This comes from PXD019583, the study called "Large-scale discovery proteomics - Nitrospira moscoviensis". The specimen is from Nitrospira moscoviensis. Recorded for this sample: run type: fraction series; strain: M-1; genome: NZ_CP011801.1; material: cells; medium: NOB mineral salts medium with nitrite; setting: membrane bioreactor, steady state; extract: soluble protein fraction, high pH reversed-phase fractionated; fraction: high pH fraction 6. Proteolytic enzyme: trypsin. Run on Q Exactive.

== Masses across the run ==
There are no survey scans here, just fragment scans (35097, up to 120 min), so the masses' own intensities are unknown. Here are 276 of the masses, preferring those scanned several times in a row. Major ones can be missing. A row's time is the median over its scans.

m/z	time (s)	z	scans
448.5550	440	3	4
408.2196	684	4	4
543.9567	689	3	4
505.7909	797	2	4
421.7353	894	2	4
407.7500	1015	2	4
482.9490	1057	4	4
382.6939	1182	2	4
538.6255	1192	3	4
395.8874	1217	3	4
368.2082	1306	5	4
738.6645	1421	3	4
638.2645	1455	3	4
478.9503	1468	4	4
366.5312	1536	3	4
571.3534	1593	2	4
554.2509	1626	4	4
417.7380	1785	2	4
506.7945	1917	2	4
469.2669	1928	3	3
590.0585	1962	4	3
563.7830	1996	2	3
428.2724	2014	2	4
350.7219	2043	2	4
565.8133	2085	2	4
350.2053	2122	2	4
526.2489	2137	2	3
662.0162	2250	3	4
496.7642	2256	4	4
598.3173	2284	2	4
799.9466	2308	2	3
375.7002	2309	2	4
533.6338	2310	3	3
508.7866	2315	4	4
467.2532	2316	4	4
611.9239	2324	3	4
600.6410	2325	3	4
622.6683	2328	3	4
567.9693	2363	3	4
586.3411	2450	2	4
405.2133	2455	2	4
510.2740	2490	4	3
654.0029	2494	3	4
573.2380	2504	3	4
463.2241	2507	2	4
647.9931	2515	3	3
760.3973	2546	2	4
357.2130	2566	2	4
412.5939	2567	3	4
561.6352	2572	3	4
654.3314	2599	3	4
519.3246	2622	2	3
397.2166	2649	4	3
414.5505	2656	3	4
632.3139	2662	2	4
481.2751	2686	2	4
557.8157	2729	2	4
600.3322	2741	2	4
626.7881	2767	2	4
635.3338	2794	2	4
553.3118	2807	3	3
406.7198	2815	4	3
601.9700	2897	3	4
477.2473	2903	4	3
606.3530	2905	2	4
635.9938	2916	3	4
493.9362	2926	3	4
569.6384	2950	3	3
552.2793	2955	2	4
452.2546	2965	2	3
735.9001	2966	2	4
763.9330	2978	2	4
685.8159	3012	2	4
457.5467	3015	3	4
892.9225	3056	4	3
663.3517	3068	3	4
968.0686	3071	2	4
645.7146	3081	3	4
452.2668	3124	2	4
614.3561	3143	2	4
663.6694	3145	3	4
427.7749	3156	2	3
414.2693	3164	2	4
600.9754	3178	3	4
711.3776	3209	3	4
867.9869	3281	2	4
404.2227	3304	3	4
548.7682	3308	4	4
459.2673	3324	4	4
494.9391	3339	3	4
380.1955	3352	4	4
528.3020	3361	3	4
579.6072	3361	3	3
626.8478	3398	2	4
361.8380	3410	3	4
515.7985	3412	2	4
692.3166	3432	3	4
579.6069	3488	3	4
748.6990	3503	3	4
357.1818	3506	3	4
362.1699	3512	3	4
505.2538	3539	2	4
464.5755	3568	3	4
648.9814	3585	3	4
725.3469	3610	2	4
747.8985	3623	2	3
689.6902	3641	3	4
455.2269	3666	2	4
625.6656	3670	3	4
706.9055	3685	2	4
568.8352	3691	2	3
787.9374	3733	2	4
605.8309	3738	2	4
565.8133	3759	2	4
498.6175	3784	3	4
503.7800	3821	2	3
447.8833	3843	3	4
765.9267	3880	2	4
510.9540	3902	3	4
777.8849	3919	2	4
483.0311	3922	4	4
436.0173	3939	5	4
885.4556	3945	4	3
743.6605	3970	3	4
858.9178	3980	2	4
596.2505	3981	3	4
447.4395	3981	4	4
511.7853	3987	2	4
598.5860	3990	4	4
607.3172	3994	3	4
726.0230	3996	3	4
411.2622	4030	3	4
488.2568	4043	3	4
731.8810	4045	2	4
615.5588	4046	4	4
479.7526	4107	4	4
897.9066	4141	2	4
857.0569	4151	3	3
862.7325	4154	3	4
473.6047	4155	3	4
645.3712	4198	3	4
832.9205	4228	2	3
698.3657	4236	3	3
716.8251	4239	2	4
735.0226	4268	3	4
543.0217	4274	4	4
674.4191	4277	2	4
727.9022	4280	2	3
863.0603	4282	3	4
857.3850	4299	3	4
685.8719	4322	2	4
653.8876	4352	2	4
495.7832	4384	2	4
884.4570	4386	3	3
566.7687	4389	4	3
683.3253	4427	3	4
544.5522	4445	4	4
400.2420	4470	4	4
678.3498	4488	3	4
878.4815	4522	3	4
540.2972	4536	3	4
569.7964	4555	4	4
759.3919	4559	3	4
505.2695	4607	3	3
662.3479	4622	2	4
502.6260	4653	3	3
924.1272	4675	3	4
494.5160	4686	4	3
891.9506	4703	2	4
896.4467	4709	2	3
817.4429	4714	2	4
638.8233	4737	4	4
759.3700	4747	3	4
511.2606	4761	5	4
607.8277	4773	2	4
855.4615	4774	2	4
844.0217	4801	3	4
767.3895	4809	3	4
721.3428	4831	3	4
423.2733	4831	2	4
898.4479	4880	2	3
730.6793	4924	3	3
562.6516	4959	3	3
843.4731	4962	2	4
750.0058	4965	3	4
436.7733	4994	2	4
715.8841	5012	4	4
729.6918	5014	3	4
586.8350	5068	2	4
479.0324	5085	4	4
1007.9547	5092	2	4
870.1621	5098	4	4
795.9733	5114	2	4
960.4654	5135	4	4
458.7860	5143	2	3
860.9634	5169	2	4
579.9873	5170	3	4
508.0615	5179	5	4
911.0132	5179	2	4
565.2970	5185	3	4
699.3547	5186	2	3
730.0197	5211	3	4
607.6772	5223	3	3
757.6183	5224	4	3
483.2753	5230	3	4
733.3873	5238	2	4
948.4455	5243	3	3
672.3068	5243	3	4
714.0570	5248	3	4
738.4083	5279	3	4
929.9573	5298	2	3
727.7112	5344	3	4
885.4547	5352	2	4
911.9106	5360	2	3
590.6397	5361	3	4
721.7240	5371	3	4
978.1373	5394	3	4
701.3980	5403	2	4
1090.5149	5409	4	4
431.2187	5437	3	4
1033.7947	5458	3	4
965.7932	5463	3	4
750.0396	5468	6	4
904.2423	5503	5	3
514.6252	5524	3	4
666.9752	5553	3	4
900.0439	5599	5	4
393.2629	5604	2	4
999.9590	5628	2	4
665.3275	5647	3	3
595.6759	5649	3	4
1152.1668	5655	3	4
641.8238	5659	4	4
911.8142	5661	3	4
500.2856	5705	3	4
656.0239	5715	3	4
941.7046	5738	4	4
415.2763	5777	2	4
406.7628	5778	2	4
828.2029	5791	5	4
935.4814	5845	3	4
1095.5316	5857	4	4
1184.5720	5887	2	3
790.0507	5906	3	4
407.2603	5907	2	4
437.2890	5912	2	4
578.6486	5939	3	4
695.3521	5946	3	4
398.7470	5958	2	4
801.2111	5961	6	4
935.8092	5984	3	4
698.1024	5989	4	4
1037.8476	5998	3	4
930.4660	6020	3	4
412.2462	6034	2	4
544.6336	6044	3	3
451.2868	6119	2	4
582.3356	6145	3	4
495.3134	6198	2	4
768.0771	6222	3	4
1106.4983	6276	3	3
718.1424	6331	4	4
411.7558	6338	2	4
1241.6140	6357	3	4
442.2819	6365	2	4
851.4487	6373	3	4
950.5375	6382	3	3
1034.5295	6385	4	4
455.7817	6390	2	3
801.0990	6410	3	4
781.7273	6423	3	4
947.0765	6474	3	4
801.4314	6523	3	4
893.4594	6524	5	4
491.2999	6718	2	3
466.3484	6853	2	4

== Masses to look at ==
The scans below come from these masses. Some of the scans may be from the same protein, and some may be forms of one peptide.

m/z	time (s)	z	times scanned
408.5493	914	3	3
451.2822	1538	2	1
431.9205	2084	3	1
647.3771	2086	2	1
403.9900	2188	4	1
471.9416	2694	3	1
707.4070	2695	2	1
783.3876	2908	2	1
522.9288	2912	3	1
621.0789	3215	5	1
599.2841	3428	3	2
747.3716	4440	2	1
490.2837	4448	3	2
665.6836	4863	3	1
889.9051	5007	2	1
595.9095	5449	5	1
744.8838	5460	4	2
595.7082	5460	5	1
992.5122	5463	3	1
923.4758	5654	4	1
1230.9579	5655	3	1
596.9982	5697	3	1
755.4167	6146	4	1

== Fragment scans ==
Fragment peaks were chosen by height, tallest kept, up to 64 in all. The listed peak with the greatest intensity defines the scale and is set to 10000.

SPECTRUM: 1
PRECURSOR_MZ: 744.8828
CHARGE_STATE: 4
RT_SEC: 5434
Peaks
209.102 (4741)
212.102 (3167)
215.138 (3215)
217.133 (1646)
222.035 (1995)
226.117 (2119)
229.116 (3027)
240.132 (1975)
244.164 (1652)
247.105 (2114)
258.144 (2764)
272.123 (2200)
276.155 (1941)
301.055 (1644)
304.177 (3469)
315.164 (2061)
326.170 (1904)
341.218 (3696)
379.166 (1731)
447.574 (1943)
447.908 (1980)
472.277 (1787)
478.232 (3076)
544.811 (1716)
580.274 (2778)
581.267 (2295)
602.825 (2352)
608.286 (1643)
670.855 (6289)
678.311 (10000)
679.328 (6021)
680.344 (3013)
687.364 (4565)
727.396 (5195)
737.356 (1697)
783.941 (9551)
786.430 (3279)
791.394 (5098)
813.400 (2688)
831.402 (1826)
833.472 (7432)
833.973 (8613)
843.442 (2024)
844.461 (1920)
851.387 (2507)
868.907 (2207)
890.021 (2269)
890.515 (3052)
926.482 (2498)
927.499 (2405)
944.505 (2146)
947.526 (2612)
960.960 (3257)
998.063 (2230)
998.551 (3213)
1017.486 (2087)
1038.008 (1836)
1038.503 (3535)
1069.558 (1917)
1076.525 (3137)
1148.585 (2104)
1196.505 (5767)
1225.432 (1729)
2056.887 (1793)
Putative IDs:
#1 HALEEVGDETDIVLIHDAVRPFLTER with an M+2 precursor 99%
Matched peaks: 783.941 is y13(2+) | 833.973 is y14(2+) isotope | 833.472 is y14(2+) | 670.855 is y11(2+) | 679.328 is b6 | 1196.505 is b11 | 727.396 is y12(2+) | 209.102 is b2 | 304.177 is b3-H2O | 890.515 is y15(2+) isotope | 580.274 is b5 | 947.526 is y16(2+) | 851.387 is b8 | 890.021 is y15(2+) | 998.063 is y17(2+) | 272.123 is internal-VGD | 226.117 is b4(2+) | 1148.585 is y20(2+) | 447.908 is y11(3+) isotope | 447.574 is y11(3+) | 544.811 is y9(2+)

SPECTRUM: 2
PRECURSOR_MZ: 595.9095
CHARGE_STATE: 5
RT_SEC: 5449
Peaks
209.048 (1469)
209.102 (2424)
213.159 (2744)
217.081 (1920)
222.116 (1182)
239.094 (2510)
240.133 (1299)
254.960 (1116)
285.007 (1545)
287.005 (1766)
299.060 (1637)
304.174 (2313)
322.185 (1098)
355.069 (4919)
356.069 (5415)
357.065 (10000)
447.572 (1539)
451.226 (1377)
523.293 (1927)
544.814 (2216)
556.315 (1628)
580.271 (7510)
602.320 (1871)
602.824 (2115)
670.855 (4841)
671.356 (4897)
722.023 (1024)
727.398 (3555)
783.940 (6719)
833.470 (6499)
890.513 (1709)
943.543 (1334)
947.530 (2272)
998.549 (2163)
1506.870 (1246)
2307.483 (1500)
Putative IDs:
#1 HALEEVGDETDIVLIHDAVRPFLTER with an M+1 precursor 90%
Matched peaks: 580.271 is b5 | 783.940 is y13(2+) | 833.470 is y14(2+) | 671.356 is y11(2+) isotope | 670.855 is y11(2+) | 727.398 is y12(2+) | 213.159 is internal-IV | 209.102 is b2 | 304.174 is b3-H2O | 947.530 is y16(2+) | 544.814 is y9(2+) | 602.824 is y10(2+) isotope | 217.081 is internal-TD | 602.320 is y10(2+) | 447.572 is y11(3+) | 451.226 is b4 | 322.185 is b3

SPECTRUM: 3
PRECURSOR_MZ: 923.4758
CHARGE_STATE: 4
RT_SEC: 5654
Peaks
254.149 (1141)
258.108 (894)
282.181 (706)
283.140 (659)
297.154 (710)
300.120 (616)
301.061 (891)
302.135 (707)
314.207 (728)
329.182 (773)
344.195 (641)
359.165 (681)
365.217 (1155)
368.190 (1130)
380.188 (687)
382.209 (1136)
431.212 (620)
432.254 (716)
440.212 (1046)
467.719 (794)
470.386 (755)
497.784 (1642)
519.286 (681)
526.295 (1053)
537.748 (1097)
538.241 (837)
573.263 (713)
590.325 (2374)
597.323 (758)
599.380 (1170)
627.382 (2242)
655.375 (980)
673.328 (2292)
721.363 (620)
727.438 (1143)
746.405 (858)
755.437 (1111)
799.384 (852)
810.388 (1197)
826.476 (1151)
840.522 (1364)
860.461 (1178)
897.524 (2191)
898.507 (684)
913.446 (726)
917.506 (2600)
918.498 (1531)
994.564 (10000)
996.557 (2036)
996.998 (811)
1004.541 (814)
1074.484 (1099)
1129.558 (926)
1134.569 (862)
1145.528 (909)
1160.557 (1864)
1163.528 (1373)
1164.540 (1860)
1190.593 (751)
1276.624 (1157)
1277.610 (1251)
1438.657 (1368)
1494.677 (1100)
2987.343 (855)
Putative IDs:
#1 SLLTEAGITTLTWDHPVSEPTQESTPAAQPLIER with an M+2 precursor 60%
Matched peaks: 994.564 is y9 | 627.382 is y5 | 897.524 is y8 | 497.784 is y9(2+) | 826.476 is y7 | 368.190 is internal-PAAQ | 755.437 is y6 | 258.108 is internal-EAG | 597.323 is b6-H2O | 314.207 is b3 | 297.154 is internal-AQP | 302.135 is internal-TEA

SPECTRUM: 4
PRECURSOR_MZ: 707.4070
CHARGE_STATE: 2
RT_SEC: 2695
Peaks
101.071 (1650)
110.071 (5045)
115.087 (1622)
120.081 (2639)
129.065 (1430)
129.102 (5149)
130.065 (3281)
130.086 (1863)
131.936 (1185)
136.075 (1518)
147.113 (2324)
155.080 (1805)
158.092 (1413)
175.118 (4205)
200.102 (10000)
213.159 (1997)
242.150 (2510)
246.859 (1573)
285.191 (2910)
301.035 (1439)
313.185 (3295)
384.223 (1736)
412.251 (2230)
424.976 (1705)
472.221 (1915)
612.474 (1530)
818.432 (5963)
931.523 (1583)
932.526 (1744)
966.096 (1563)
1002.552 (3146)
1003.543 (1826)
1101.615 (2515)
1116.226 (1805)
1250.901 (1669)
Putative IDs:
#1 GAAIVALPMKDTVK 99%
Matched peaks: 200.102 is b3 | 818.432 is y7 | 129.102 is y1-H2O | 313.185 is b4 | 1002.552 is y9 | 285.191 is a4 | 1101.615 is y10 | 147.113 is y1 | 412.251 is b5 | 213.159 is internal-IV | 472.221 is internal-PMKD | 130.086 is y1-NH3 | 932.526 is y8 isotope | 101.071 is a2 | 931.523 is y8 | 129.065 is b2

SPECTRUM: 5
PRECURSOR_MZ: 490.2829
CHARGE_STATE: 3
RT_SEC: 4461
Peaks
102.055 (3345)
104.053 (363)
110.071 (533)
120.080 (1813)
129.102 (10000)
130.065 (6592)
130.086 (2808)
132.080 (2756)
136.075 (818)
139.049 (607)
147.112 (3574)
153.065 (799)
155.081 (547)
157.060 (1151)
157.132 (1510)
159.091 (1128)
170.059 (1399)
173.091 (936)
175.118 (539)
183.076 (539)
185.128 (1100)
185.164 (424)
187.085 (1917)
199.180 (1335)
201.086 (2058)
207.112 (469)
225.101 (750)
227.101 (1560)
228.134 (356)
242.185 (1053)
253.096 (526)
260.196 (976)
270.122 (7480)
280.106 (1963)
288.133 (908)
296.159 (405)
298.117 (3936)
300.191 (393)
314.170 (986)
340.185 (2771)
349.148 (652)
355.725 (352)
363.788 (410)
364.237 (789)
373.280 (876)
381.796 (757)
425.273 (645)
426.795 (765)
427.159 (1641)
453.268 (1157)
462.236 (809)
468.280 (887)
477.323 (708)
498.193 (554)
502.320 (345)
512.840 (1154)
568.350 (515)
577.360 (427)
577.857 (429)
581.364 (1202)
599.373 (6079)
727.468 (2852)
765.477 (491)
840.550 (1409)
Putative IDs:
#1 EWEALIKPELLK 99%
Matched peaks: 129.102 is y1-H2O | 599.373 is y5 | 298.117 is b2-H2O | 147.112 is y1 | 102.055 is a1 | 727.468 is y6 | 130.086 is y1-NH3 | 340.185 is internal-PEL | 427.159 is b3-H2O | 840.550 is y7 | 581.364 is y5-H2O | 453.268 is internal-PELL | 512.840 is y9(2+) | 159.091 is immonium W | 242.185 is y2-H2O | 314.170 is internal-EAL | 260.196 is y2 | 288.133 is a2 | 468.280 is internal-IKPE | 373.280 is y3 | 364.237 is y6(2+) | 477.323 is y8(2+) | 498.193 is b4-H2O | 568.350 is y10-H2O(2+) | 577.857 is y10(2+) isotope | 577.360 is y10(2+) | 296.159 is internal-EAL-H2O | 300.191 is y5(2+) | 355.725 is y6-NH3(2+) | 502.320 is y4

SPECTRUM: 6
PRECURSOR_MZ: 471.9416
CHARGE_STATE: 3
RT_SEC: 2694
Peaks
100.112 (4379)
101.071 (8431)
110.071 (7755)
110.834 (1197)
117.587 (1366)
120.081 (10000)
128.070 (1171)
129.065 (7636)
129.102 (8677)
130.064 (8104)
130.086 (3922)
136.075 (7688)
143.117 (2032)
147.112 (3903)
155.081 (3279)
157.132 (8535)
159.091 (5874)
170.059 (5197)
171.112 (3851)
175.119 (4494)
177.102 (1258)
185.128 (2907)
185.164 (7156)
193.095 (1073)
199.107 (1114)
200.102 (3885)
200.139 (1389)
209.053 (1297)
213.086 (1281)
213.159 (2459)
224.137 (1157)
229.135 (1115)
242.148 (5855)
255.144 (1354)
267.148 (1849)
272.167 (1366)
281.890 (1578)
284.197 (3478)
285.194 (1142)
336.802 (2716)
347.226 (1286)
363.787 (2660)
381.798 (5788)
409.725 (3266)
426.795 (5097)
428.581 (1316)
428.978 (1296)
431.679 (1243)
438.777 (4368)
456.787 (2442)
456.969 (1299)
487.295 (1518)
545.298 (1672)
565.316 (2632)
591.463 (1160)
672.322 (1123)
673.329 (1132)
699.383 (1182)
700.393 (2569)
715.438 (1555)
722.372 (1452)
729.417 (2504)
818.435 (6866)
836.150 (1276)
The same neutral mass as scan 4, at another charge and at about the same time. The peaks in common include scan 4's b2, b3, y1 and y7.
Putative IDs:
#1 GAAIVALPMKDTVK 90%
Matched peaks: 129.102 is y1-H2O | 101.071 is a2 | 129.065 is b2 | 818.435 is y7 | 130.086 is y1-NH3 | 147.112 is y1 | 200.102 is b3 | 409.725 is y7(2+) | 347.226 is y3

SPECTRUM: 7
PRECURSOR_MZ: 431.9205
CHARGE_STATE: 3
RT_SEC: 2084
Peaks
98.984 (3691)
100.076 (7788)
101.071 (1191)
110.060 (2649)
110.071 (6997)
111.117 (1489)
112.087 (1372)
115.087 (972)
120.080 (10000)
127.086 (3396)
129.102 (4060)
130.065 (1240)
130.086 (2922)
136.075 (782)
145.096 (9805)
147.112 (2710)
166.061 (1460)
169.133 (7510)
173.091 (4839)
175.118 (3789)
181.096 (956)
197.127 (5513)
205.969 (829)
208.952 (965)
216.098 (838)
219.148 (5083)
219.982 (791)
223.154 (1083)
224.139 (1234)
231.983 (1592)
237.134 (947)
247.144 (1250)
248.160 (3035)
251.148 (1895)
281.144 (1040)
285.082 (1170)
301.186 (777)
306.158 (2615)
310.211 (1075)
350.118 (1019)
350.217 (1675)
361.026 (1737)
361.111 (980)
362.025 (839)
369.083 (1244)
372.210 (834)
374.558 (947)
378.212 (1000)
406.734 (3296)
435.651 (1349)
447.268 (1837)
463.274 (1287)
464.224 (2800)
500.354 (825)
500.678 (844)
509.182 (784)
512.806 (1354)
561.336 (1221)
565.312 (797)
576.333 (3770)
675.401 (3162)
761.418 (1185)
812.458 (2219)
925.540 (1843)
Putative IDs:
#1 ATPVLHVSQLTK 99%
Matched peaks: 145.096 is a2 | 110.071 is immonium H | 173.091 is b2 | 129.102 is y1-H2O | 576.333 is y5 | 406.734 is y7(2+) | 675.401 is y6 | 248.160 is y2 | 130.086 is y1-NH3 | 147.112 is y1 | 812.458 is y7 | 925.540 is y8 | 447.268 is internal-PVLH | 350.217 is internal-VLH | 512.806 is y9(2+) | 463.274 is y8(2+) | 561.336 is y10(2+) | 101.071 is immonium Q | 310.211 is internal-PVL | 374.558 is y10(3+)

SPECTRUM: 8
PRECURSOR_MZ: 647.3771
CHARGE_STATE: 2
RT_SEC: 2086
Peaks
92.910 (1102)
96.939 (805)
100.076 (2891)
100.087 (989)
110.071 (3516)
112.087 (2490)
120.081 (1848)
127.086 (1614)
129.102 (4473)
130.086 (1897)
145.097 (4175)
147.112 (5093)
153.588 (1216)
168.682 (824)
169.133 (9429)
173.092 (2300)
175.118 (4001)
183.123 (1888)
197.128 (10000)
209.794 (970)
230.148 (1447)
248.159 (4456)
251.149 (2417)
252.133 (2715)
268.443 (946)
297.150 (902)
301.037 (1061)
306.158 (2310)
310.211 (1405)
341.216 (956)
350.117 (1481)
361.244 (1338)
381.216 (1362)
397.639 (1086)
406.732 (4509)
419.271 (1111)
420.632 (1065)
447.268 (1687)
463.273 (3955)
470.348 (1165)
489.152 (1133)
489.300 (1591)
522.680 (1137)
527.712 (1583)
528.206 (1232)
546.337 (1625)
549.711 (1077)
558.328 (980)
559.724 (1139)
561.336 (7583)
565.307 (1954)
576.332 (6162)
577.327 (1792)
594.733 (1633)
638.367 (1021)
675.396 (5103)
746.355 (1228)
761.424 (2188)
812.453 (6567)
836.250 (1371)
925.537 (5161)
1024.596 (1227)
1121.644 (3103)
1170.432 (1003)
The same neutral mass as scan 7, at another charge and at about the same time. The peaks in common include that scan's y2, y5, y6, y7, y7(2+), y8, y8(2+) and y10(2+).
Putative IDs:
#1 ATPVLHVSQLTK 99%
Matched peaks: 197.128 is internal-PV | 169.133 is internal-PV-CO | 561.336 is y10(2+) | 812.453 is y7 | 576.332 is y5 | 925.537 is y8 | 675.396 is y6 | 147.112 is y1 | 406.732 is y7(2+) | 129.102 is y1-H2O | 248.159 is y2 | 145.097 is a2 | 463.273 is y8(2+) | 110.071 is immonium H | 1121.644 is y10 | 252.133 is b3-H2O | 251.149 is internal-LH | 173.092 is b2 | 565.307 is b11-H2O(2+) | 130.086 is y1-NH3 | 447.268 is internal-PVLH | 546.337 is internal-PVLHV | 489.300 is y4 | 230.148 is y2-H2O | 310.211 is internal-PVL | 361.244 is y3 | 1024.596 is y9 | 638.367 is precursor-H2O(2+) | 558.328 is y5-H2O

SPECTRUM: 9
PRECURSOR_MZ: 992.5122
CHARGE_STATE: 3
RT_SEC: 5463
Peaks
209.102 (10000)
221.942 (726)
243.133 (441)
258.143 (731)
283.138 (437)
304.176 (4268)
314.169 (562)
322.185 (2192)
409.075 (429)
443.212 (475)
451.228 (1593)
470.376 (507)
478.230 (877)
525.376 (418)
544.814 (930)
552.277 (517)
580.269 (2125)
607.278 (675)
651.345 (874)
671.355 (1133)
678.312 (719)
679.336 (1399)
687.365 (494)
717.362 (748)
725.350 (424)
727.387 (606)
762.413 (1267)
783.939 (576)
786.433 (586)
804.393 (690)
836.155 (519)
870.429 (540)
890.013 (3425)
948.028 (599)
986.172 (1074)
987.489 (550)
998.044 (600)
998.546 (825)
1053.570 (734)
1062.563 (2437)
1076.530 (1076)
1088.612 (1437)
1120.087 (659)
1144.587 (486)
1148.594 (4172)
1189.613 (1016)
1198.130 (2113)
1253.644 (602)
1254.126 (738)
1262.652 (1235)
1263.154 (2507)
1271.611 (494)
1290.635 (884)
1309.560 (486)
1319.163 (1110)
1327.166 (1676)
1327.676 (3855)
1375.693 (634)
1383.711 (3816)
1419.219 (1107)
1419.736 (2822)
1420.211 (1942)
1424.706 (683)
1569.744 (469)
Putative IDs:
#1 HALEEVGDETDIVLIHDAVRPFLTER with an M+1 precursor 99%
Matched peaks: 209.102 is b2 | 304.176 is b3-H2O | 1148.594 is y20(2+) | 1327.676 is b24-NH3(2+) | 1383.711 is y24(2+) | 890.013 is y15(2+) | 1263.154 is y22(2+) isotope | 1062.563 is y18(2+) | 322.185 is b3 | 580.269 is b5 | 1198.130 is y21(2+) | 1327.166 is y23(2+) | 451.228 is b4 | 1088.612 is y9 | 679.336 is b6 | 762.413 is y6 | 1262.652 is y22(2+) | 1419.219 is y25(2+) | 986.172 is precursor-H2O(3+) | 1189.613 is y21-NH3(2+) | 544.814 is y9(2+) | 651.345 is a6 | 998.546 is y17(2+) isotope | 1254.126 is y22-NH3(2+) | 1053.570 is y18-H2O(2+) | 1120.087 is y19(2+) | 727.387 is y12(2+) | 1253.644 is y22-H2O(2+) | 998.044 is y17(2+) | 783.939 is y13(2+) | 314.169 is internal-ALE | 552.277 is a5 | 443.212 is internal-ALEE | 243.133 is internal-LE

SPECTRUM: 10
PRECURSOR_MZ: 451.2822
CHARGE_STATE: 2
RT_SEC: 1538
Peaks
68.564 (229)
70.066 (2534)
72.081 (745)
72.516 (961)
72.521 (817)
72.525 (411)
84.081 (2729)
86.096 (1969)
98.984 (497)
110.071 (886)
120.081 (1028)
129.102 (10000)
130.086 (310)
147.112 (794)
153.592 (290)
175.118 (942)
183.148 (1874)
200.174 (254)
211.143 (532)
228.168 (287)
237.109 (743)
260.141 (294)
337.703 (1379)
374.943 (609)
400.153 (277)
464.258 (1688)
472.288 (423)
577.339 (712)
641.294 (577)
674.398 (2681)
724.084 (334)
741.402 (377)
Putative IDs:
#1 KVPIAFAR 99%
Matched peaks: 84.081 is immonium K-NH3 | 674.398 is y6 | 70.066 is immonium P | 86.096 is immonium L/I | 464.258 is y4 | 337.703 is y6(2+) | 120.081 is immonium F | 175.118 is y1 | 72.081 is immonium V | 577.339 is y5 | 211.143 is b2-NH3 | 228.168 is b2 | 200.174 is a2

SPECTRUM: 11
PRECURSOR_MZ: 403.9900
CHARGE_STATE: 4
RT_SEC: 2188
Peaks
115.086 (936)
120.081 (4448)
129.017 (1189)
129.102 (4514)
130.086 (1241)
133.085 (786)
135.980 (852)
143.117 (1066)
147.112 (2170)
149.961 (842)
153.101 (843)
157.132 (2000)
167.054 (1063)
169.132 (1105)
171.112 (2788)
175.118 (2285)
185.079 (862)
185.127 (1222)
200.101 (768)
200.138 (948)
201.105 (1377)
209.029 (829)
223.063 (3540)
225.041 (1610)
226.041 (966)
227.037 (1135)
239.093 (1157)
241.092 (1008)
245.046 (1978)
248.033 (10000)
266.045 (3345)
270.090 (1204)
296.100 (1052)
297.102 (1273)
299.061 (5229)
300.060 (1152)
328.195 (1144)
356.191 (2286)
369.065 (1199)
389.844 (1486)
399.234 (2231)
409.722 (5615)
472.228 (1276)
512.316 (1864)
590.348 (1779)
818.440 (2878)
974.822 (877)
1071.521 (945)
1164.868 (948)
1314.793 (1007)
Relative to scan 6, this peptide measures about 199.13 Da heavier. The peaks in common include scan 6's y1, y7 and y7(2+). Moved by the same mass: scan 6's b2 to 328.195 (b4 here), b3 to 399.234 (b5 here).
Putative IDs:
#1 AKGAAIVALPMKDTVK 90%
Matched peaks: 409.722 is y7(2+) | 129.102 is y1-H2O | 818.440 is y7 | 399.234 is b5 | 147.112 is y1 | 512.316 is b6 | 590.348 is y5 | 130.086 is y1-NH3 | 328.195 is b4 | 200.138 is b2 | 200.101 is internal-GAA

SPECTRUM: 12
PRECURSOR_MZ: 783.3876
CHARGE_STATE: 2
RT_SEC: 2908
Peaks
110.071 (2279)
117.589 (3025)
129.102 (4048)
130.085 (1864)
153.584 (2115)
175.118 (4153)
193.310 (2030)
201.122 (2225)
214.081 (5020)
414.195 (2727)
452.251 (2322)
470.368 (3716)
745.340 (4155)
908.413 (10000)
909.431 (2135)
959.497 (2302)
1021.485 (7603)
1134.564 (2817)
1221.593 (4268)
Putative IDs:
#1 SSGLSILYTSHNMR 90%
Matched peaks: 908.413 is y7 | 1021.485 is y8 | 214.081 is b3-H2O | 1221.593 is y10 | 745.340 is y6 | 175.118 is y1 | 1134.564 is y9 | 414.195 is b5-H2O | 110.071 is immonium H | 201.122 is internal-LS

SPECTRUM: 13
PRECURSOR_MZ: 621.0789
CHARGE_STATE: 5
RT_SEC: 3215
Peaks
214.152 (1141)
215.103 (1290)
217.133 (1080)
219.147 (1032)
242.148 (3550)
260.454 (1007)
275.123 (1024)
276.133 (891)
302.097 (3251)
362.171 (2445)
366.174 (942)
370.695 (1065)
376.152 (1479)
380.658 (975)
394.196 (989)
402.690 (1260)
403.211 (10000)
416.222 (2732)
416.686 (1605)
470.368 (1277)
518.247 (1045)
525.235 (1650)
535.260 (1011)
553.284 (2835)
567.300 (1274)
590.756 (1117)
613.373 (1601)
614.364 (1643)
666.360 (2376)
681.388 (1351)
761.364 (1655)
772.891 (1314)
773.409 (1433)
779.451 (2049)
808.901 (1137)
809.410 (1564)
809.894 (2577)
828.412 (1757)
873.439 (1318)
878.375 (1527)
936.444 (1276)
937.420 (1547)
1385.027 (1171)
Putative IDs:
#1 DGEVFLHHC(cam)HISPYSHGNIMNHDPMR with an M+1 precursor 60%
Matched peaks: 403.211 is y3 | 302.097 is b3 | 878.375 is y15(2+) | 518.247 is y4

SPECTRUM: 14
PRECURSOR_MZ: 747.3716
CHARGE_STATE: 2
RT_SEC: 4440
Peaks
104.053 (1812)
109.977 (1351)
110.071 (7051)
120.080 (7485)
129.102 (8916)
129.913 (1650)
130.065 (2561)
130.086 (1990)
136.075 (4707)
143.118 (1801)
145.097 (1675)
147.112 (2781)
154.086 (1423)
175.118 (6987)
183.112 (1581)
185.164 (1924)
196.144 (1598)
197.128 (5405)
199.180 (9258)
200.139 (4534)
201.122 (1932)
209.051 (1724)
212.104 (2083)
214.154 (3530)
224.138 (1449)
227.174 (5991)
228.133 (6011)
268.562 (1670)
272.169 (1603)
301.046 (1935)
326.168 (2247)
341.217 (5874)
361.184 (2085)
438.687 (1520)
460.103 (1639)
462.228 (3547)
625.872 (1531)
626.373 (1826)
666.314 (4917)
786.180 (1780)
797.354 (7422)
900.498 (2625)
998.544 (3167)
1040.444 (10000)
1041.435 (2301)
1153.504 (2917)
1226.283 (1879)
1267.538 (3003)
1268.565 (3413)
Putative IDs:
#1 LLNLNEMGFTGER 99%
Matched peaks: 1040.444 is y9 | 199.180 is a2 | 120.080 is immonium F | 797.354 is y7 | 175.118 is y1 | 227.174 is b2 | 341.217 is b3 | 666.314 is y6 | 462.228 is y4 | 361.184 is y3 | 104.053 is immonium M

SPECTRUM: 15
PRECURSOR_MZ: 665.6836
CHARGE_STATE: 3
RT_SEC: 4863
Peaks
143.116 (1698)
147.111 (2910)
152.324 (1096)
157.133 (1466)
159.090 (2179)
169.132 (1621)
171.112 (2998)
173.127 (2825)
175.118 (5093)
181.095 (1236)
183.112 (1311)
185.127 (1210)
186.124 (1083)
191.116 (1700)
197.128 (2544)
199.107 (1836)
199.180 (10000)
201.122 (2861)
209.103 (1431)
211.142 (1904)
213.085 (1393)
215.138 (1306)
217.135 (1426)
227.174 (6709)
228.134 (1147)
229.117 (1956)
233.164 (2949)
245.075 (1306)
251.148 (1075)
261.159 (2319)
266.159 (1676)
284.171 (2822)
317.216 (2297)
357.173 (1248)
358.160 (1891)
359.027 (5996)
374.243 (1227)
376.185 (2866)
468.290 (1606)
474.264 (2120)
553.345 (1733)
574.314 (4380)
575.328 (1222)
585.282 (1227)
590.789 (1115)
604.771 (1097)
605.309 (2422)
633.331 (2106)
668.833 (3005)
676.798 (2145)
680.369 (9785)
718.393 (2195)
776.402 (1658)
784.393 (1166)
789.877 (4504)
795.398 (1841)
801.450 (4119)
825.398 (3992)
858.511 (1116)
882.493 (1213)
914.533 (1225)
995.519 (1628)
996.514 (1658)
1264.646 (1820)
Putative IDs:
#1 ILFLDEPTASLDPDIAHK 99%
Matched peaks: 199.180 is a2 | 680.369 is y6 | 227.174 is b2 | 147.111 is y1 | 376.185 is internal-FLD | 284.171 is y2 | 358.160 is internal-LDE | 795.398 is y7 | 1264.646 is y12 | 266.159 is y2-H2O | 996.514 is y9 isotope | 995.519 is y9 | 468.290 is y4 | 357.173 is internal-PTAS | 585.282 is internal-PTASLD | 374.243 is b3

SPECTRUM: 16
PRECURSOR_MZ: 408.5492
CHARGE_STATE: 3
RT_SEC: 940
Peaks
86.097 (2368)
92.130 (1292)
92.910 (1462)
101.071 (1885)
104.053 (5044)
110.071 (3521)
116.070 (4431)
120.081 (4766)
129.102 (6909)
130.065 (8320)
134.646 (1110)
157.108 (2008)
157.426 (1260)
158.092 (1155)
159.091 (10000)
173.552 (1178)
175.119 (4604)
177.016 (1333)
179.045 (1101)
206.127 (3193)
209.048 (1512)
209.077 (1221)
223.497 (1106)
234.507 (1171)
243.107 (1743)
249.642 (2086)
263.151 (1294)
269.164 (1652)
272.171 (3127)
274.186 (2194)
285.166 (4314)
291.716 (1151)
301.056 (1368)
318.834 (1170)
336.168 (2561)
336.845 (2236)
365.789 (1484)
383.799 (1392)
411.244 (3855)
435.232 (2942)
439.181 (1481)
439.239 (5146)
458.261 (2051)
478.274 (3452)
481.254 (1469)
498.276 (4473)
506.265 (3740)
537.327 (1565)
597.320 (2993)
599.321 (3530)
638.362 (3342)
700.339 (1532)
Putative IDs:
#1 RQPGWTSHVR 99%
Matched peaks: 159.091 is immonium W | 439.239 is b4 | 175.119 is y1 | 498.276 is y4 | 285.166 is b2 | 411.244 is y3 | 599.321 is y5 | 110.071 is immonium H | 206.127 is y3(2+) | 274.186 is y2 | 249.642 is y4(2+) | 157.108 is y1-H2O | 101.071 is immonium Q | 481.254 is y4-NH3 | 158.092 is y1-NH3

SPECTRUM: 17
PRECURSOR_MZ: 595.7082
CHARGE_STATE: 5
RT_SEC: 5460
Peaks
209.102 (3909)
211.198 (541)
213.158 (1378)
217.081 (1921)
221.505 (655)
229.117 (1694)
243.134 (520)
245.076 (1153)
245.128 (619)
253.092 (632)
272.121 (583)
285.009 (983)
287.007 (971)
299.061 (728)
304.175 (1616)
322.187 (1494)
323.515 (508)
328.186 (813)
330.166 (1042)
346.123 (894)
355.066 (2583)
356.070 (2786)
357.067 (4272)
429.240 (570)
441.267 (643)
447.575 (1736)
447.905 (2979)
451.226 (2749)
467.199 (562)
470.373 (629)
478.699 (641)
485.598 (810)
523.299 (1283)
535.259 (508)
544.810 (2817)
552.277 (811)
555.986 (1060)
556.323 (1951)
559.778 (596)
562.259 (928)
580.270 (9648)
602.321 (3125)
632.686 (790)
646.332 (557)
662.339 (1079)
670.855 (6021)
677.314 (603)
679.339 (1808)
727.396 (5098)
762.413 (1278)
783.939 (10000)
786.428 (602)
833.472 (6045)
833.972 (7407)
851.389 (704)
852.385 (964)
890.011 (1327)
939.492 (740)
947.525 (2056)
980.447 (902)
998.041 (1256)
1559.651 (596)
Putative IDs:
#1 HALEEVGDETDIVLIHDAVRPFLTER 98%
Matched peaks: 783.939 is y13(2+) | 580.270 is b5 | 833.972 is y14(2+) isotope | 833.472 is y14(2+) | 670.855 is y11(2+) | 727.396 is y12(2+) | 209.102 is b2 | 602.321 is y10(2+) | 544.810 is y9(2+) | 451.226 is b4 | 947.525 is y16(2+) | 556.323 is y14(3+) isotope | 217.081 is internal-TD | 679.339 is b6 | 447.575 is y11(3+) | 229.117 is internal-EV | 304.175 is b3-H2O | 322.187 is b3 | 213.158 is internal-IV | 890.011 is y15(2+) | 762.413 is y6 | 998.041 is y17(2+) | 245.076 is internal-DE | 662.339 is y11-NH3(2+) | 555.986 is y14(3+) | 330.166 is internal-TDI | 562.259 is b5-H2O | 980.447 is b9 | 346.123 is internal-DET | 328.186 is internal-DIV | 552.277 is a5 | 851.389 is b8 | 441.267 is internal-DIVL | 253.092 is internal-HD | 245.128 is internal-PF | 272.121 is internal-VGD | 243.134 is internal-LE

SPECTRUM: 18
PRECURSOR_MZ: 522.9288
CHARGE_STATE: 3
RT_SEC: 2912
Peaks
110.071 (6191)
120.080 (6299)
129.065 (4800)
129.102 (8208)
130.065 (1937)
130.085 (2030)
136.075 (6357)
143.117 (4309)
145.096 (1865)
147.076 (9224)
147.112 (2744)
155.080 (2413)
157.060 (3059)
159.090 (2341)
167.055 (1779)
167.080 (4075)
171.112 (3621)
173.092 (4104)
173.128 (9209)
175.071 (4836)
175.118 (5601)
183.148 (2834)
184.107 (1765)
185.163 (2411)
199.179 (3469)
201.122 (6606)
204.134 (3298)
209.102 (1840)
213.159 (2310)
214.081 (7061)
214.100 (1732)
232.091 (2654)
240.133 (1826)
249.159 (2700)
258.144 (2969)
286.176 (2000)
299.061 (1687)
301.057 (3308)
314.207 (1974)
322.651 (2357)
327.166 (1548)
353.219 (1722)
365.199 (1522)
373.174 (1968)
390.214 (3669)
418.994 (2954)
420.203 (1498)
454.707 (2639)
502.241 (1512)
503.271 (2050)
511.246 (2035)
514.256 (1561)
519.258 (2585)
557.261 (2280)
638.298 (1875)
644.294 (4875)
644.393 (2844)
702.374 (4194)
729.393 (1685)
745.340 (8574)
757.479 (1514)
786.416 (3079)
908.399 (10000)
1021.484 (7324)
Putative IDs:
#1 SSGLSILYTSHNMR with an M+1 precursor 99%
Matched peaks: 908.399 is y7 | 147.076 is a2 | 173.128 is internal-LS-CO | 745.340 is y6 | 1021.484 is y8 | 214.081 is b3-H2O | 201.122 is internal-LS | 136.075 is immonium Y | 110.071 is immonium H | 175.118 is y1 | 644.294 is y5 | 175.071 is b2 | 143.117 is internal-GL-CO | 171.112 is internal-GL | 157.060 is b2-H2O | 258.144 is internal-SGL | 232.091 is b3 | 454.707 is y7(2+) | 322.651 is y5(2+) | 557.261 is y4 | 511.246 is y8(2+) | 314.207 is internal-LSI | 373.174 is y6(2+) | 240.133 is internal-SGL-H2O | 327.166 is b4-H2O | 502.241 is y8-H2O(2+) | 420.203 is y3

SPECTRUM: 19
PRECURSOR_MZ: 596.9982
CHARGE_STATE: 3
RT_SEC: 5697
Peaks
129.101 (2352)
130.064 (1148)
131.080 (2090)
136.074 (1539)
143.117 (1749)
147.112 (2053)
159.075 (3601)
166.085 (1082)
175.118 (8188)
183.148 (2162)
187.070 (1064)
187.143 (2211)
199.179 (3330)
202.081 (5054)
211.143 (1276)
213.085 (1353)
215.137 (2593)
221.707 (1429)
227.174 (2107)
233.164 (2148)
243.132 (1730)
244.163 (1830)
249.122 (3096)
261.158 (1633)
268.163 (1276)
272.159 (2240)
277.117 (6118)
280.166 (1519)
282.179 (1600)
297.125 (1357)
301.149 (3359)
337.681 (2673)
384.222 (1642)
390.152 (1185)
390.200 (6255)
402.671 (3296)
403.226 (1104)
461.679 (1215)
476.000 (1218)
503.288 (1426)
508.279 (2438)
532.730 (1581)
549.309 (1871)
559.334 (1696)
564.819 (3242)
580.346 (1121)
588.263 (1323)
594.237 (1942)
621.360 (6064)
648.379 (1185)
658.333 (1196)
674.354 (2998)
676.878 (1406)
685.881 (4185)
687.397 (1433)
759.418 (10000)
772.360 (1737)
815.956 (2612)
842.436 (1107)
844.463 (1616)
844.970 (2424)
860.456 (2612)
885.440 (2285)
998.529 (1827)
Putative IDs:
#1 TGIFELLILDDEVRR 99%
Matched peaks: 759.418 is y12(2+) | 175.118 is y1 | 390.200 is internal-IFE | 277.117 is internal-FE | 621.360 is y10(2+) | 685.881 is y11(2+) | 159.075 is b2 | 199.179 is internal-LL-CO | 564.819 is y9(2+) | 249.122 is internal-FE-CO | 674.354 is y5 | 337.681 is y5(2+) | 815.956 is y13(2+) | 215.137 is internal-EL-CO | 508.279 is y8(2+) | 844.970 is y14(2+) isotope | 885.440 is y7-NH3 | 272.159 is b3 | 233.164 is internal-IF-CO | 227.174 is internal-LL | 131.080 is a2 | 244.163 is a3 | 998.529 is y8-NH3 | 772.360 is y6-NH3 | 243.132 is internal-EL | 261.158 is internal-IF | 844.463 is y14(2+) | 280.166 is y4(2+) | 676.878 is y11-H2O(2+)

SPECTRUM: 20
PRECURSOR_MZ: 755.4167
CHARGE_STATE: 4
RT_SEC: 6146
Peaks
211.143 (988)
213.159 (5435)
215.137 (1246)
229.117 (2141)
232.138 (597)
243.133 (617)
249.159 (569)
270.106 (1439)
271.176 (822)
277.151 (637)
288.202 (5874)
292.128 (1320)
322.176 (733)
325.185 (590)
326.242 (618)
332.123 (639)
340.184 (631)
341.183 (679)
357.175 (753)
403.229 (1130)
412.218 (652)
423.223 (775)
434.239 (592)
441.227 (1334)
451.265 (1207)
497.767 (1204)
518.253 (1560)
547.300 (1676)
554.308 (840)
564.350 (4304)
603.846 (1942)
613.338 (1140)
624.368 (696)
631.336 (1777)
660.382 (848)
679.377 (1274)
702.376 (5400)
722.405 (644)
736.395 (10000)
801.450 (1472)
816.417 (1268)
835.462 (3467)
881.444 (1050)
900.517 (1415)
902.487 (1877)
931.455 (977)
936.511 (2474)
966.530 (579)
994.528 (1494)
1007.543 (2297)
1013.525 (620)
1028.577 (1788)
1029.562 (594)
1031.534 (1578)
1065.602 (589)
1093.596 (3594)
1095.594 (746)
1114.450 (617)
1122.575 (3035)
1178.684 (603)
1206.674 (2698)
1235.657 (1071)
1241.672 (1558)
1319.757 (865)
Putative IDs:
#1 VLPLRQEEGAIIVAATDPLETVALDDLR with an M+1 precursor 90%
Matched peaks: 288.202 is y2 | 213.159 is b2 | 702.376 is y6 | 1093.596 is b10 | 1206.674 is b11 | 229.117 is internal-LD | 603.846 is b11(2+) | 902.487 is y8 | 631.336 is y5 | 547.300 is b10(2+) | 1031.534 is y9 | 518.253 is y4 | 1241.672 is y11 | 801.450 is y7 | 215.137 is internal-LE-CO | 613.338 is y5-H2O | 403.229 is y3 | 211.143 is internal-LP | 1319.757 is b12 | 660.382 is b12(2+) | 271.176 is y2-NH3 | 322.176 is internal-PLE-H2O | 340.184 is internal-PLE | 1013.525 is y9-H2O | 326.242 is internal-IIV | 243.133 is internal-LE | 1178.684 is a11 | 1065.602 is a10

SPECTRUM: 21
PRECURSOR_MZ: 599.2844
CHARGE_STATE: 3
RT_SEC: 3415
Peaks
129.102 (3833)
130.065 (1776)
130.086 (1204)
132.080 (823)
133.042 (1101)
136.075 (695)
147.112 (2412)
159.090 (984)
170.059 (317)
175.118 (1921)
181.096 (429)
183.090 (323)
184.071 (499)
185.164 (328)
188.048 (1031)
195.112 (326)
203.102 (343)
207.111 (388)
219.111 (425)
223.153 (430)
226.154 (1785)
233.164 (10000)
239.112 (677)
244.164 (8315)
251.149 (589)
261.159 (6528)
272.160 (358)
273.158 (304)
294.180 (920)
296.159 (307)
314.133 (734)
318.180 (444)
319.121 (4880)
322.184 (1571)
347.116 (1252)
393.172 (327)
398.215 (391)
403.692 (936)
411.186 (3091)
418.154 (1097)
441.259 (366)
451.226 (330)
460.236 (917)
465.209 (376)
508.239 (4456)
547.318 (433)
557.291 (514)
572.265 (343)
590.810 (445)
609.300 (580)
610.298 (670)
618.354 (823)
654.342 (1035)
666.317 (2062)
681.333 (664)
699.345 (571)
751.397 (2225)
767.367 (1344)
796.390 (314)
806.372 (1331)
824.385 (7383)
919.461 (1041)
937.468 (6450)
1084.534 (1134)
Putative IDs:
#1 C(cam)WAFLHTEPPPTDPK 99%
Matched peaks: 244.164 is y2 | 319.121 is a2 | 508.239 is internal-PPPTD | 129.102 is y1-H2O | 411.186 is internal-PPTD | 147.112 is y1 | 751.397 is y7 | 226.154 is y2-H2O | 347.116 is b2 | 130.086 is y1-NH3 | 133.042 is a1 | 418.154 is b3 | 654.342 is y6 | 159.090 is immonium W | 460.236 is y4 | 314.133 is internal-PTD | 681.333 is y12-NH3(2+) | 557.291 is y5 | 398.215 is internal-FLH | 465.209 is internal-HTEP | 296.159 is internal-PPT
Likely interfering peptide: IFLGTGTGEFR (2+, m/z 599.32): 175.118 is y1 | 261.159 is b2 | 322.184 is y2 | 451.226 is y3 | 609.300 is y5 | 666.317 is y6 | 767.367 is y7 | 824.385 is y8 | 937.468 is y9 | 1084.534 is y10

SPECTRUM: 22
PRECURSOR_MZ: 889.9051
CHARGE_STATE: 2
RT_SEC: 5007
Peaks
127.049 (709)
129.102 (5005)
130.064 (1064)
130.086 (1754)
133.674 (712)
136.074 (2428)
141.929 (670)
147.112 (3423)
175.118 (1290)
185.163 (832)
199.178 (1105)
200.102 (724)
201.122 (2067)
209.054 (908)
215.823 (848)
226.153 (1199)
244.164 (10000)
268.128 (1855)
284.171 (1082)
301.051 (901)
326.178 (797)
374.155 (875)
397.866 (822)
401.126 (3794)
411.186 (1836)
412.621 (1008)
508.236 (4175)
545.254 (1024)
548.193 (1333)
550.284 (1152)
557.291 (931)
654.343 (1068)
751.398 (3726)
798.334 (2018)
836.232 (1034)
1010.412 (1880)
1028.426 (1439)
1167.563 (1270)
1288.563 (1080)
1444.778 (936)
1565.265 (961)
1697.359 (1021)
Relative to scan 21, the neutral mass is about 17.04 Da lighter. The peaks in common include that scan's y1, y2, y5, y6 and y7. Moved by the same mass: scan 21's b3 to 401.126.
Putative IDs:
#1 C(pyrocam)WAFLHTEPPPTDPK 70%
Matched peaks: 244.164 is y2 | 129.102 is y1-H2O | 508.236 is internal-PPPTD | 401.126 is b3 | 751.398 is y7 | 147.112 is y1 | 798.334 is b6 | 1010.412 is b8-H2O | 411.186 is internal-PPTD | 130.086 is y1-NH3 | 1028.426 is b8 | 548.193 is b4 | 226.153 is y2-H2O | 654.343 is y6 | 557.291 is y5

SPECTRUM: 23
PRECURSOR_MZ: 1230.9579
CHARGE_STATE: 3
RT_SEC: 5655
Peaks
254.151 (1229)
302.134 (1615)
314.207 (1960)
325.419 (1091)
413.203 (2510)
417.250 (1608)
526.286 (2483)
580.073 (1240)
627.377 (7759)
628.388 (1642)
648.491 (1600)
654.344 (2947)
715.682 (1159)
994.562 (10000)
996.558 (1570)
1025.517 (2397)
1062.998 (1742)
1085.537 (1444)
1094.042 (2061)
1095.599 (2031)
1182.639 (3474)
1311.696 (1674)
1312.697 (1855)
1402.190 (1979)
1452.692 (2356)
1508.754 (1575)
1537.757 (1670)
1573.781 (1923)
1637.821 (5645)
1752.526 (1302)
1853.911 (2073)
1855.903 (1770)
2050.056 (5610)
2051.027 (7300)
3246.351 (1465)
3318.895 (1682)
Putative IDs:
#1 SLLTEAGITTLTWDHPVSEPTQESTPAAQPLIER with an M+2 precursor 90%
Matched peaks: 994.562 is y9 | 627.377 is y5 | 1637.821 is y15 | 2050.056 is y19 | 1182.639 is y11 | 654.344 is b7-H2O | 413.203 is internal-PVSE | 526.286 is b5-H2O | 1025.517 is y19(2+) | 1452.692 is y26(2+) | 1853.911 is y17 | 1094.042 is y20(2+) | 1095.599 is y10 | 1402.190 is y25(2+) | 314.207 is b3 | 1312.697 is y12 isotope | 1311.696 is y12 | 1537.757 is y28(2+) | 302.134 is internal-TEA | 417.250 is y3 | 1085.537 is y20-NH3(2+)

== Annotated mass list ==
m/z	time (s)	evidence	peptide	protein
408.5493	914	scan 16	RQPGWTSHVR	Uncharacterized protein (A0A0K2GCV9)
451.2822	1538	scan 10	KVPIAFAR	gspE
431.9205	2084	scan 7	ATPVLHVSQLTK	ABC-type transport system, ATP-binding component (A0A0K2GGH9)
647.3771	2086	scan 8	ATPVLHVSQLTK	ABC-type transport system, ATP-binding component (A0A0K2GGH9)
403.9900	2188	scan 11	AKGAAIVALPMKDTVK	ispD
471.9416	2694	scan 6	GAAIVALPMKDTVK	ispD
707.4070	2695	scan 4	GAAIVALPMKDTVK	ispD
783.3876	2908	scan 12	SSGLSILYTSHNMR	ABC-type transport system, ATP-binding component (A0A0K2GGH9)
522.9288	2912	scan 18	SSGLSILYTSHNMR with an M+1 precursor	ABC-type transport system, ATP-binding component (A0A0K2GGH9)
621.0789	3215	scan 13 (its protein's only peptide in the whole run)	DGEVFLHHC(cam)HISPYSHGNIMNHDPMR with an M+1 precursor (uncertain)	smpB, if the peptide is right (rests on one peptide)
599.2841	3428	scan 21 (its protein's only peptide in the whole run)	C(cam)WAFLHTEPPPTDPK	Uncharacterized protein (A0A0K2GIM3) (rests on one peptide)
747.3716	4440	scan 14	LLNLNEMGFTGER	gspE
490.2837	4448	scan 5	EWEALIKPELLK	Uncharacterized protein (A0A0K2GCV9)
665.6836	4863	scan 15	ILFLDEPTASLDPDIAHK	ABC-type transport system, ATP-binding component (A0A0K2GGH9)
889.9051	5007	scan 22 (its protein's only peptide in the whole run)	C(pyrocam)WAFLHTEPPPTDPK (uncertain)	Uncharacterized protein (A0A0K2GIM3), if the peptide is right (rests on one peptide)
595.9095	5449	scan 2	HALEEVGDETDIVLIHDAVRPFLTER with an M+1 precursor	ispD
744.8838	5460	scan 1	HALEEVGDETDIVLIHDAVRPFLTER with an M+2 precursor	ispD
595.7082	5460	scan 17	HALEEVGDETDIVLIHDAVRPFLTER	ispD
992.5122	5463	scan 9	HALEEVGDETDIVLIHDAVRPFLTER with an M+1 precursor	ispD
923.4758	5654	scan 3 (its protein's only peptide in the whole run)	SLLTEAGITTLTWDHPVSEPTQESTPAAQPLIER with an M+2 precursor (uncertain)	Uncharacterized protein (A0A0K2GIM3), if the peptide is right (rests on one peptide)
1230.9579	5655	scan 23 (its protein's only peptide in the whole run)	SLLTEAGITTLTWDHPVSEPTQESTPAAQPLIER with an M+2 precursor	Uncharacterized protein (A0A0K2GIM3) (rests on one peptide)
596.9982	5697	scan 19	TGIFELLILDDEVRR	gspE
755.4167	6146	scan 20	VLPLRQEEGAIIVAATDPLETVALDDLR with an M+1 precursor	gspE

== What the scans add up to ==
- Scans 1, 2, 4, 6, 9, 11 and 17: 3 peptides of 2-C-methyl-D-erythritol 4-phosphate cytidylyltransferase (ispD, A0A0K2GGX3). These scans cover residues 75-100 and 111-126 of its 218 residues.
- Scans 5 and 16: 2 peptides of Uncharacterized protein (NITMOv2_2380, A0A0K2GCV9). These scans cover residues 34-45 and 53-62 of its 89 residues.
- Scans 7, 8, 12, 15 and 18: 3 peptides of ABC-type transport system, ATP-binding component (NITMOv2_3673, A0A0K2GGH9). These scans cover residues 2-13, 155-172 and 183-196 of its 243 residues.
- Scans 10, 14, 19 and 20: 4 peptides of protein-secreting ATPase (gspE, A0A0K2GD48). These scans cover residues 118-125, 129-156, 335-347 and 544-558 of its 609 residues.
- Scans 21 and 23: 2 peptides of Uncharacterized protein (NITMOv2_4343, A0A0K2GIM3). These scans cover residues 45-59 and 82-115 of its 138 residues. Scans 3 and 22 may belong here too.